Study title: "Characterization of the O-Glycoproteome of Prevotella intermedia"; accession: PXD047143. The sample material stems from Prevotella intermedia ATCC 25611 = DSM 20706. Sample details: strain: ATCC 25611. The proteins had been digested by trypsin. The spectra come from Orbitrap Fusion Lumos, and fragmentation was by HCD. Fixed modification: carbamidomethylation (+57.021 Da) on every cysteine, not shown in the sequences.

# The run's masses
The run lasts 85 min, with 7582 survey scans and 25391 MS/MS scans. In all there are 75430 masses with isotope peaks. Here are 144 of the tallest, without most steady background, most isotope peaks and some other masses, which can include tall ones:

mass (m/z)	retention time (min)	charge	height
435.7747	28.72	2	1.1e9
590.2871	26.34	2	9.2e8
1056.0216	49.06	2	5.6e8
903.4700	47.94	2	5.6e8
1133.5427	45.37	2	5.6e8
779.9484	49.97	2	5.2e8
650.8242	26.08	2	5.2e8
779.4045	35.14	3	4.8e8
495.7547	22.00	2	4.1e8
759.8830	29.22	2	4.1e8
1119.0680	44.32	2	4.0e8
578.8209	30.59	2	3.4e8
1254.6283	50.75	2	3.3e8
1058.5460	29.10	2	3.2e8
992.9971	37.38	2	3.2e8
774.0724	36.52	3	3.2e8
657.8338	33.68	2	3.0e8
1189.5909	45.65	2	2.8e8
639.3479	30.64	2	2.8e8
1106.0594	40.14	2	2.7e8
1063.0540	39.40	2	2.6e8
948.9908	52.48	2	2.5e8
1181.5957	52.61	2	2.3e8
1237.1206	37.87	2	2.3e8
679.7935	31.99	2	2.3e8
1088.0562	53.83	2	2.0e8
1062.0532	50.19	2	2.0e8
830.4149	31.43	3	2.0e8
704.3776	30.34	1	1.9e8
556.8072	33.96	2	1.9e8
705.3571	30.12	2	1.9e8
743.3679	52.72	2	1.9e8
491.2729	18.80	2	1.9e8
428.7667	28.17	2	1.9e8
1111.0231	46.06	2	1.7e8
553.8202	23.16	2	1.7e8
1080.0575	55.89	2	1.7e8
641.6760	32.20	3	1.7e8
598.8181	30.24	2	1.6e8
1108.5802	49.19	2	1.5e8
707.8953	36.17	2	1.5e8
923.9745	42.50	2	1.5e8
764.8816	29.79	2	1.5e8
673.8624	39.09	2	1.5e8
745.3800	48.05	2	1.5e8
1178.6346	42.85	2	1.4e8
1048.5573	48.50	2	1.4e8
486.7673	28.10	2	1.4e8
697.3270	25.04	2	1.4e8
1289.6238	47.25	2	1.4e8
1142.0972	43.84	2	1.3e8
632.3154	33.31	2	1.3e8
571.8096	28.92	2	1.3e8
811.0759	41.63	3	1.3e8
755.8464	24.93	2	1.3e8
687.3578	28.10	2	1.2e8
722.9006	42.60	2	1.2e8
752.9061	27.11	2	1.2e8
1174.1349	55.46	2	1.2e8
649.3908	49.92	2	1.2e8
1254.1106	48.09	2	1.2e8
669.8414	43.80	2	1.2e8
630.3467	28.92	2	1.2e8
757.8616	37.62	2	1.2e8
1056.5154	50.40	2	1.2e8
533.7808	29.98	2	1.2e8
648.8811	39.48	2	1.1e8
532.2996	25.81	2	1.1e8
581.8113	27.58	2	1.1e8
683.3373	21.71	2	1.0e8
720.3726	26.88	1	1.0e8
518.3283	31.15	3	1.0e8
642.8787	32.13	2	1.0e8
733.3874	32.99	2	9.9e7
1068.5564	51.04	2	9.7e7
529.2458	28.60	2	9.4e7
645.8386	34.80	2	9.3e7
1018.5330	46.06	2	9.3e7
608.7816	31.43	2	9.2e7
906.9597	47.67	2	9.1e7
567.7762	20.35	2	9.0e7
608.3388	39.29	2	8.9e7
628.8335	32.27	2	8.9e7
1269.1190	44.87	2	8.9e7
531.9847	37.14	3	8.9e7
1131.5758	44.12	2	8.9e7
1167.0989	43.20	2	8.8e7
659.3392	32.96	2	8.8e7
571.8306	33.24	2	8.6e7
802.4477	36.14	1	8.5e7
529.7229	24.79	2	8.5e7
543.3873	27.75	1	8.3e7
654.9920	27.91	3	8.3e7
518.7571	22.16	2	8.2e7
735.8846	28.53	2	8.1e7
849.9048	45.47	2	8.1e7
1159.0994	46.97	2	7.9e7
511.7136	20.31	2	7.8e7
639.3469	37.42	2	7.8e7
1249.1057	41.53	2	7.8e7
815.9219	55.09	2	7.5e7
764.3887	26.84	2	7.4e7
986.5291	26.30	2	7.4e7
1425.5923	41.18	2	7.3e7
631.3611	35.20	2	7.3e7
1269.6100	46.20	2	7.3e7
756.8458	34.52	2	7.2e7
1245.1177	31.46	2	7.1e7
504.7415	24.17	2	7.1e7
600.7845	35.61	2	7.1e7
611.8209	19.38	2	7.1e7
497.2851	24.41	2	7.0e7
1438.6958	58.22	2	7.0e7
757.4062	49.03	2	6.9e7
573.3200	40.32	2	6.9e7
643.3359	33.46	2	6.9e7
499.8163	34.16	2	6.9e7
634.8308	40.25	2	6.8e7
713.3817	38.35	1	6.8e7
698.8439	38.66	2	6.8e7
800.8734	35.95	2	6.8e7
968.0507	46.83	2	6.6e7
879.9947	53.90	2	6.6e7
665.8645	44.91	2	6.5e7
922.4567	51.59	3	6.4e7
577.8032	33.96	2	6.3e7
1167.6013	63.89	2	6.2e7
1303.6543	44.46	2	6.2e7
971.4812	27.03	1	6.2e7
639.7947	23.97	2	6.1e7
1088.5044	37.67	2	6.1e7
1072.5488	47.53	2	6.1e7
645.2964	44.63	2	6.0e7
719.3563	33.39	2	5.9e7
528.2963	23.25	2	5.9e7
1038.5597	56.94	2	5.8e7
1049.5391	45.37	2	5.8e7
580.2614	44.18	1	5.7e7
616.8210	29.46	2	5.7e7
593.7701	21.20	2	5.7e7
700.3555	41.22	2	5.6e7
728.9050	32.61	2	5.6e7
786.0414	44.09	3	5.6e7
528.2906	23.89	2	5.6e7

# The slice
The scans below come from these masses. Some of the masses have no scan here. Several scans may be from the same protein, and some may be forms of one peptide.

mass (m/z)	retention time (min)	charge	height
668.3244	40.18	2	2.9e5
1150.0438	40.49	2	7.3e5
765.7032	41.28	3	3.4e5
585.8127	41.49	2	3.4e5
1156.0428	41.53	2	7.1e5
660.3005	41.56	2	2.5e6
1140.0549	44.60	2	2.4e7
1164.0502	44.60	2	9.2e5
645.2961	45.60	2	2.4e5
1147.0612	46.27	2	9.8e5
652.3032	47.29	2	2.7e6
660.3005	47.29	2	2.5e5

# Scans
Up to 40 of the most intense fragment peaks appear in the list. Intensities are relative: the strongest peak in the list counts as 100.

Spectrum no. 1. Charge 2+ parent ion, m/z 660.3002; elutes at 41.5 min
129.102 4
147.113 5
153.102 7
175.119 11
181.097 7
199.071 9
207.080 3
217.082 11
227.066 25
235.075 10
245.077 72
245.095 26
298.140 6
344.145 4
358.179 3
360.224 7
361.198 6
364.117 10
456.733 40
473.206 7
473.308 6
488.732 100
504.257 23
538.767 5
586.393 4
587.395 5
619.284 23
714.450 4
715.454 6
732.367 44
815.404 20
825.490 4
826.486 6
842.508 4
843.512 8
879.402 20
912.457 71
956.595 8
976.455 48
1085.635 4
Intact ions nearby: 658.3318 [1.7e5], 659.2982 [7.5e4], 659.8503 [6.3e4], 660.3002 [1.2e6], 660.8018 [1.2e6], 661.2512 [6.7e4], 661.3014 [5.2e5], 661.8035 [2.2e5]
Explained peaks:
y(7)++	488.732
b(2)	245.077
y(7)-CH4SO	912.457
y(7)	976.455
y(5)	732.367
y(7)-CH4SO++	456.733
internal PM(ox)	245.095
b(2)-H2O	227.066
y(3)	504.257
y(4)	619.284
y(6)-CH4SO	815.404
y(6)	879.402
y(1)	175.119
a(2)	217.082
internal PM(ox)LD	473.206
y(2)	361.198
b(3)	344.145
internal PM(ox)L	358.179
Hits:
1) EDVPM(ox)LDE(me)WR	0.90

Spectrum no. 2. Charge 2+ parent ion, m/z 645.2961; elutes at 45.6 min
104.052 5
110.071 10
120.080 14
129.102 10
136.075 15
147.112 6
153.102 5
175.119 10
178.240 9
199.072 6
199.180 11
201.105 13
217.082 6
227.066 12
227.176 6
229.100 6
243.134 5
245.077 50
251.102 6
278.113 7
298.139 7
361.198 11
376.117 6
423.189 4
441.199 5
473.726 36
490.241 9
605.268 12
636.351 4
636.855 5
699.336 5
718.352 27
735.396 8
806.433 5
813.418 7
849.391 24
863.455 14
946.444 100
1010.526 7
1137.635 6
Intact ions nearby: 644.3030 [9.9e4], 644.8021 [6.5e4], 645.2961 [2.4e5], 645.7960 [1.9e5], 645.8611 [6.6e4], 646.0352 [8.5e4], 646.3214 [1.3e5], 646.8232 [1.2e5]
Compared with scan 1, the neutral mass is about 30.01 Da lighter. Recurring here: scan 1's b(2), y(1) and y(2). Moved by the same mass, divided by the ion's charge: that scan's y(6) to 849.391, y(7) to 946.444, y(7)++ to 473.726.
Explained peaks:
y(7)	946.444
b(2)	245.077
y(7)++	473.726
y(5)	718.352
y(6)	849.391
internal PM-CO	201.105
y(4)	605.268
b(2)-H2O	227.066
y(2)	361.198
y(1)	175.119
y(3)	490.241
internal PM	229.100
a(2)	217.082
b(4)	441.199
imm. M	104.052
b(4)-H2O	423.189
Hits:
1) EDVPMLDEWR	0.99

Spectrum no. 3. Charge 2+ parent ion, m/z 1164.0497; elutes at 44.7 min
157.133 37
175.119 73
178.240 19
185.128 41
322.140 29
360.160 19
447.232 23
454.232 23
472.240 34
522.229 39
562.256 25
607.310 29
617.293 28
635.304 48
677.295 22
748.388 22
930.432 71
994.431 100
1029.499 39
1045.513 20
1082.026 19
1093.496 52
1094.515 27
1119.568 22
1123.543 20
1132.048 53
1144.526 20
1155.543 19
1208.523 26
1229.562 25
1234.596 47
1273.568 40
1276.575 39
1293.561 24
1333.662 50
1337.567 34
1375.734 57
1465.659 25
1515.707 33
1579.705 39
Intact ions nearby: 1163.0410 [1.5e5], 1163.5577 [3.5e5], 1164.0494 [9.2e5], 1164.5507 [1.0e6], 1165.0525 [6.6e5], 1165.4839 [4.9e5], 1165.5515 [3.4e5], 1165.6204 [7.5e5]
Explained peaks:
y(7)	994.431
y(1)	175.119
y(7)-CH4SO	930.432
prec-CH4SO++	1132.048
y(8)	1093.496
b(12)	1333.662
b(6)	635.304
b(11)	1234.596
b(2)	185.128
y(10)-CH4SO	1273.568
y(3)	522.229
y(12)	1579.705
y(8)-CH4SO	1029.499
a(2)	157.133
b(5)	472.240
y(10)	1337.567
y(12)-CH4SO	1515.707
internal TGY	322.140
a(6)	607.310
b(6)-H2O	617.293
y(9)	1208.523
y(11)	1465.659
b(5)-H2O	454.232
b(7)	748.388
b(10)	1119.568
y(9)-CH4SO	1144.526
prec-NH3++	1155.543
Hits:
1) ALETGYINKEDVPM(ox)LDEW(diox)R	0.85

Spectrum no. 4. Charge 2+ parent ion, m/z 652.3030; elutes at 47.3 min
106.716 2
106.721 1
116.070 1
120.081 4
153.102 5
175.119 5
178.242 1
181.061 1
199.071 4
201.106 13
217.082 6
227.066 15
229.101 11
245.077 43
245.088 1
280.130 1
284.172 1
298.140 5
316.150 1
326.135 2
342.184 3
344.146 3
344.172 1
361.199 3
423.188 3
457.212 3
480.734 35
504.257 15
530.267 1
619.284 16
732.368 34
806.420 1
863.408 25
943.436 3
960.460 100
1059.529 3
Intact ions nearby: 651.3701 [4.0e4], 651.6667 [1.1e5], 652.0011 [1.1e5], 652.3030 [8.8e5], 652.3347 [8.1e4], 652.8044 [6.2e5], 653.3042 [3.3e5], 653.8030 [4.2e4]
Compared with scan 2, the neutral mass is about 14.01 Da heavier. The peaks in common include scan 2's b(2), y(1) and y(2). Shifted by that mass: scan 2's y(3) to 504.257, y(4) to 619.284, y(5) to 732.368, y(6) to 863.408, y(7) to 960.460.
Explained peaks:
y(7)	960.460
b(2)	245.077
y(7)++	480.734
y(5)	732.368
y(6)	863.408
y(4)	619.284
y(3)	504.257
b(2)-H2O	227.066
internal PM-CO	201.106
internal PM	229.101
a(2)	217.082
y(1)	175.119
b(3)	344.146
y(2)	361.199
y(8)	1059.529
b(4)-H2O	423.188
internal PMLD	457.212
internal PML	342.184
y(7)-NH3	943.436
b(3)-H2O	326.135
y(8)++	530.267
y(2)-NH3	344.172
a(3)	316.150
Hits:
1) EDVPMLDE(me)WR	0.90

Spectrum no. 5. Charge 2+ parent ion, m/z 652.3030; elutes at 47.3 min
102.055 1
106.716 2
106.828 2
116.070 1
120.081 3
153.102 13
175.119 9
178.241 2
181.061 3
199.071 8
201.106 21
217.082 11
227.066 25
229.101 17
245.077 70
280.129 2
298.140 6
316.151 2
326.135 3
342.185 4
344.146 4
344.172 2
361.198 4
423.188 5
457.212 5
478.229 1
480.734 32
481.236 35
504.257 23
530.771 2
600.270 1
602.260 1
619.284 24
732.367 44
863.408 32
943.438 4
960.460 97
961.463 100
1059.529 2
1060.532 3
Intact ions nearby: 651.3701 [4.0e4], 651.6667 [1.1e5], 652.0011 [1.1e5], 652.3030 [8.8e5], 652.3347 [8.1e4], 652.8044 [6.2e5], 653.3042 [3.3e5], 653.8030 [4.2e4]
The same precursor as scan 4 and at about the same time. Recurring here: that scan's y(2), y(3), y(4), y(5), y(6), y(7), y(7)++ and y(8).
Explained peaks:
y(7) isotope	961.463
y(7)	960.460
b(2)	245.077
y(5)	732.367
y(7)++ isotope	481.236
y(6)	863.408
y(7)++	480.734
b(2)-H2O	227.066
y(4)	619.284
y(3)	504.257
internal PM-CO	201.106
internal PM	229.101
a(2)	217.082
y(1)	175.119
internal PMLD	457.212
b(4)-H2O	423.188
b(3)	344.146
internal PML	342.185
y(7)-NH3	943.438
y(2)	361.198
b(3)-H2O	326.135
y(2)-NH3	344.172
y(8)	1059.529
a(3)	316.151
internal PMLDE(me)	600.270
a(1)	102.055
y(4)-NH3	602.260
Hits:
1) EDVPMLDE(me)WR	0.90

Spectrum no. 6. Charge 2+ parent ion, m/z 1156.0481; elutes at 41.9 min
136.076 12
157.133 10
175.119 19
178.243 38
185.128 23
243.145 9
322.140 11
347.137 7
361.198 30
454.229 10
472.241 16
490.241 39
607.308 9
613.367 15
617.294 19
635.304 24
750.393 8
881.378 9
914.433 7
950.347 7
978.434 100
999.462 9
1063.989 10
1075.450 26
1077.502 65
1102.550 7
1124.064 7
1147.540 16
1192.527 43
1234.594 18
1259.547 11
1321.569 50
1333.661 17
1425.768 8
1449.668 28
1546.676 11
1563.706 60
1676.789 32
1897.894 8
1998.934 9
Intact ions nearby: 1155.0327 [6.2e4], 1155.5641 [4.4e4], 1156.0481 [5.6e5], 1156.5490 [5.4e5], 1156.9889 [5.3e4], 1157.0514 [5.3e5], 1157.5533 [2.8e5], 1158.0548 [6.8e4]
Relative to scan 3, this peptide measures about 16.00 Da lighter. Recurring here: scan 3's b(2), b(5), b(6), b(11), b(12) and y(1). Shifted by that mass: scan 3's y(7) to 978.434, y(8) to 1077.502, y(9) to 1192.527, y(10) to 1321.569, y(11) to 1449.668.
Explained peaks:
y(7)	978.434
y(8)	1077.502
y(12)	1563.706
y(10)	1321.569
y(9)	1192.527
y(3)	490.241
y(13)	1676.789
y(2)	361.198
y(11)	1449.668
b(6)	635.304
b(2)	185.128
b(6)-H2O	617.294
y(1)	175.119
b(11)	1234.594
b(12)	1333.661
prec-NH3++	1147.540
b(5)	472.241
imm. Y	136.076
internal TGY	322.140
y(12)-NH3	1546.676
b(5)-H2O	454.229
a(2)	157.133
y(17)++	1063.989
y(16)++	999.462
internal NK	243.145
a(6)	607.308
y(6)	881.378
b(10)-NH3	1102.550
Hits:
1) ALETGYINKEDVPM(diox)LDEWR	0.85

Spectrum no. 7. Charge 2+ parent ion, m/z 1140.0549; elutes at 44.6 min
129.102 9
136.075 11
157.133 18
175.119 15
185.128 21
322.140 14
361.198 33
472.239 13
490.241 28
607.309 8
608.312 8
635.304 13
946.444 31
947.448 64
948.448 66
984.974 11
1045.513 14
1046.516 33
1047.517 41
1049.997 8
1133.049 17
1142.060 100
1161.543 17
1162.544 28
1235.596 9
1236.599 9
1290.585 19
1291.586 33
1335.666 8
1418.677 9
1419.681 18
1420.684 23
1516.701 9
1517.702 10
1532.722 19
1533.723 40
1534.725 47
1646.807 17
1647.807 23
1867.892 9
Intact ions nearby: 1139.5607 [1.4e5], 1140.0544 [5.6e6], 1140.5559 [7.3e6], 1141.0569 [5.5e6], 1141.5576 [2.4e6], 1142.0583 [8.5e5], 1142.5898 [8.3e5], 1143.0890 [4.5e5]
Relative to scan 6, the neutral mass is about 31.99 Da lighter. Shared peaks include scan 6's b(2), b(5), b(6), y(1), y(2) and y(3). Shifted by that mass: scan 6's y(7) to 946.444, y(8) to 1045.513.
Explained peaks:
y(2)	361.198
y(7)	946.444
y(3)	490.241
b(2)	185.128
a(2)	157.133
y(1)	175.119
y(8)	1045.513
internal TGY	322.140
b(6)	635.304
b(5)	472.239
imm. Y	136.075
a(6)	607.309
Hits:
1) ALETGYINKEDVPMLDEWR	0.90

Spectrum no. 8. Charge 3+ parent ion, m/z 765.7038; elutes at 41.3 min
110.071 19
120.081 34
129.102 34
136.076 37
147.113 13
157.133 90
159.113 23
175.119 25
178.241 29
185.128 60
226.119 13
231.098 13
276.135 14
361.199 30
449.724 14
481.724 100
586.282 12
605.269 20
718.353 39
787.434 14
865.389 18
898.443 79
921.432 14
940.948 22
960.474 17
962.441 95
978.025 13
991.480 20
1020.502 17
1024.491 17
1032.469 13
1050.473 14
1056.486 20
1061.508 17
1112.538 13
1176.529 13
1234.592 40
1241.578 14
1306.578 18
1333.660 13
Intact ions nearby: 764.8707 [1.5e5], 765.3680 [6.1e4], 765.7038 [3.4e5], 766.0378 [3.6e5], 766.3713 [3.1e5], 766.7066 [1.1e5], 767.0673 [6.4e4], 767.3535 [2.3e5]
Relative to scan 7, the neutral mass is about 15.99 Da heavier. Shared peaks include that scan's b(2), y(1) and y(2). Moved by the same mass: that scan's y(7) to 962.441, y(8) to 1061.508.
Explained peaks:
y(7)++	481.724
y(7)	962.441
a(2)	157.133
y(7)-CH4SO	898.443
b(2)	185.128
b(11)	1234.592
y(5)	718.353
imm. Y	136.076
y(2)	361.199
y(1)	175.119
y(15)++	940.948
y(16)++	991.480
y(4)	605.269
y(6)	865.389
y(8)	1061.508
y(7)-CH4SO++	449.724
y(10)-CH4SO	1241.578
y(18)++	1112.538
b(12)	1333.660
internal ET	231.098
y(9)	1176.529
Hits:
1) ALETGYINKEDVPM(ox)LDEWR	0.99

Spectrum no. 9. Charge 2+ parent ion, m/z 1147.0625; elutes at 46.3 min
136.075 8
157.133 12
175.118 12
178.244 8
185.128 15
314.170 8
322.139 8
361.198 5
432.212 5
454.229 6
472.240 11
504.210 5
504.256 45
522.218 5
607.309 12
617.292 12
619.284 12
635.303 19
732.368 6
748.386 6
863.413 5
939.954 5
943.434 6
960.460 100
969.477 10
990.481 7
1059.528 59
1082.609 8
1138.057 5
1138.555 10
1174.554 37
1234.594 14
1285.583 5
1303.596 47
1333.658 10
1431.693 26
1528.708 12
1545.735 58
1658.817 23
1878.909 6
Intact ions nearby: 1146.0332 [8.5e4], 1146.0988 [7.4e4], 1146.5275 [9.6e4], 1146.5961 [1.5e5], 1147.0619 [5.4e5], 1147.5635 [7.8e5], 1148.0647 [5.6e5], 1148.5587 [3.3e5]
Against scan 7, this peptide measures about 14.02 Da heavier. The peaks in common include that scan's b(2), b(5), b(6), y(1) and y(2). Shifted by that mass: that scan's y(3) to 504.256, y(7) to 960.460, y(8) to 1059.528.
Explained peaks:
y(7)	960.460
y(8)	1059.528
y(12)	1545.735
y(10)	1303.596
y(3)	504.256
y(9)	1174.554
y(11)	1431.693
y(13)	1658.817
b(6)	635.303
b(2)	185.128
b(11)	1234.594
a(2)	157.133
a(6)	607.309
y(12)-NH3	1528.708
b(6)-H2O	617.292
y(1)	175.118
y(4)	619.284
b(5)	472.240
prec-NH3++	1138.555
b(12)	1333.658
internal TGY	322.139
imm. Y	136.075
b(3)	314.170
y(16)++	990.481
b(7)	748.386
y(7)-NH3	943.434
b(5)-H2O	454.229
y(5)	732.368
y(15)	1878.909
y(10)-H2O	1285.583
y(15)++	939.954
y(2)	361.198
prec-H2O++	1138.057
y(6)	863.413
Hits:
1) ALETGYINKEDVPMLDE(me)WR	0.90

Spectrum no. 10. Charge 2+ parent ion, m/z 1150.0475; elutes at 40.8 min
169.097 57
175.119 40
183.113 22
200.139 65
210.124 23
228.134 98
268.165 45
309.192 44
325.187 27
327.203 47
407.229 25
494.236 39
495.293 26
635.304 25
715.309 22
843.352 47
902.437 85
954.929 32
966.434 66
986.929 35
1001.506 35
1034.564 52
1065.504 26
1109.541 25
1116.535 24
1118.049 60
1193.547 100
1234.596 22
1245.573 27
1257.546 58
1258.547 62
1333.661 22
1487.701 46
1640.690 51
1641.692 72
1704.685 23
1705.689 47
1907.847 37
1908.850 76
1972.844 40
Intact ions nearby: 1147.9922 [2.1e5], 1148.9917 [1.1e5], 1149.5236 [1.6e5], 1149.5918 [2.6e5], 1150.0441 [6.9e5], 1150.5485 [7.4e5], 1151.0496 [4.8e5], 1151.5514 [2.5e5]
Explained peaks:
y(7)-CH4SO	902.437
y(7)	966.434
prec-CH4SO++	1118.049
y(1)	175.119
y(3)	494.236
y(8)-CH4SO	1001.506
y(10)-CH4SO	1245.573
y(8)	1065.504
b(6)	635.304
y(9)-CH4SO	1116.535
b(11)	1234.596
b(12)	1333.661
Hits:
1) ALETGYINKEDVPM(ox)LDEW(kyn)R	0.40

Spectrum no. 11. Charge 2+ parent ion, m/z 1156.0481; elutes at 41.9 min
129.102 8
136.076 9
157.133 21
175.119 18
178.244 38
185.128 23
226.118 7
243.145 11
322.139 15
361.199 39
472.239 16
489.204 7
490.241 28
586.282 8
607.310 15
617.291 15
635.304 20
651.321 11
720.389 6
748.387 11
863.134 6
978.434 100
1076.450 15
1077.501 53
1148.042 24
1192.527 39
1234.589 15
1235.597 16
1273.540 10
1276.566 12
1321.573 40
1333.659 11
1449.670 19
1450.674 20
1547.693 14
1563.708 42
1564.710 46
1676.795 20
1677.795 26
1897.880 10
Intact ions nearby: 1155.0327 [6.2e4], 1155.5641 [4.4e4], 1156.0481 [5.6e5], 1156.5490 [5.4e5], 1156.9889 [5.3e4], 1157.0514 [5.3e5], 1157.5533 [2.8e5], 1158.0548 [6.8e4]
The same precursor as scan 6 and at about the same time. Recurring here: scan 6's y(3), y(7), y(8), y(9), y(10), y(11), y(12) and y(13).
Explained peaks:
y(7)	978.434
y(8)	1077.501
y(12) isotope	1564.710
y(12)	1563.708
y(10)	1321.573
y(2)	361.199
y(9)	1192.527
y(3)	490.241
y(13) isotope	1677.795
b(2)	185.128
a(2)	157.133
y(11) isotope	1450.674
b(6)	635.304
y(13)	1676.795
y(11)	1449.670
y(1)	175.119
b(5)	472.239
b(11) isotope	1235.597
b(6)-H2O	617.291
b(11)	1234.589
a(6)	607.310
internal TGY	322.139
b(7)	748.387
b(12)	1333.659
internal NK	243.145
imm. Y	136.076
internal PM(diox)LD	489.204
a(7)	720.389
Hits:
1) ALETGYINKEDVPM(diox)LDEWR	0.85

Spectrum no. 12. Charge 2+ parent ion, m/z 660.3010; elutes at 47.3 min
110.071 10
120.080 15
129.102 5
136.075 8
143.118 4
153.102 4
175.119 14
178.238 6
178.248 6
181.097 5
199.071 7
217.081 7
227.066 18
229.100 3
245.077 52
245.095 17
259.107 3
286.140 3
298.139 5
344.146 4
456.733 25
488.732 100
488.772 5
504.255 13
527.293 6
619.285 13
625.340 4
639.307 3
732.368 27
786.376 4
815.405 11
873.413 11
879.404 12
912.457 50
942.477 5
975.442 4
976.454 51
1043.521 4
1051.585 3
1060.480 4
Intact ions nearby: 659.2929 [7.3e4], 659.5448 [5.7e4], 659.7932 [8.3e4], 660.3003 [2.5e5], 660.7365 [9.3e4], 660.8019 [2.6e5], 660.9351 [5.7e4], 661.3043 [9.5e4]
Same precursor as scan 1, but 6 min later. The peaks in common include scan 1's b(3), y(1), y(3), y(4), y(5), y(6), y(7) and y(7)++.
Explained peaks:
y(7)++	488.732
b(2)	245.077
y(7)	976.454
y(7)-CH4SO	912.457
y(5)	732.368
y(7)-CH4SO++	456.733
b(2)-H2O	227.066
internal PM(ox)	245.095
y(1)	175.119
y(3)	504.255
y(4)	619.285
y(6)	879.404
y(6)-CH4SO	815.405
a(2)	217.081
b(3)	344.146
Hits:
1) EDVPM(ox)LDE(me)WR	0.85

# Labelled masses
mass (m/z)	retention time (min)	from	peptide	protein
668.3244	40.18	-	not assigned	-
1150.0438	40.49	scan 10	ALETGYINKEDVPM(ox)LDEW(kyn)R (only a guess)	pyrE, if the peptide is right
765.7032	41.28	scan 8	ALETGYINKEDVPM(ox)LDEWR	pyrE
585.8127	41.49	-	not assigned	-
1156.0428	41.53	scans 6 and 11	ALETGYINKEDVPM(diox)LDEWR	pyrE
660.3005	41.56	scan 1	EDVPM(ox)LDE(me)WR	pyrE
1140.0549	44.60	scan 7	ALETGYINKEDVPMLDEWR	pyrE
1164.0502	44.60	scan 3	ALETGYINKEDVPM(ox)LDEW(diox)R	pyrE
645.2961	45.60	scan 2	EDVPMLDEWR	pyrE
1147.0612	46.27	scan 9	ALETGYINKEDVPMLDE(me)WR	pyrE
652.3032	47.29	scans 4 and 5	EDVPMLDE(me)WR	pyrE
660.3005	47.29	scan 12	EDVPM(ox)LDE(me)WR	pyrE

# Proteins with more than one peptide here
- Scans 1, 2, 3, 4, 5, 6, 7, 8, 9, 11 and 12: 2 peptides of Orotate phosphoribosyltransferase (pyrE, A0A0H5B1T6). These scans cover residues 184-202 of its 210 residues. Scan 10 may belong here too.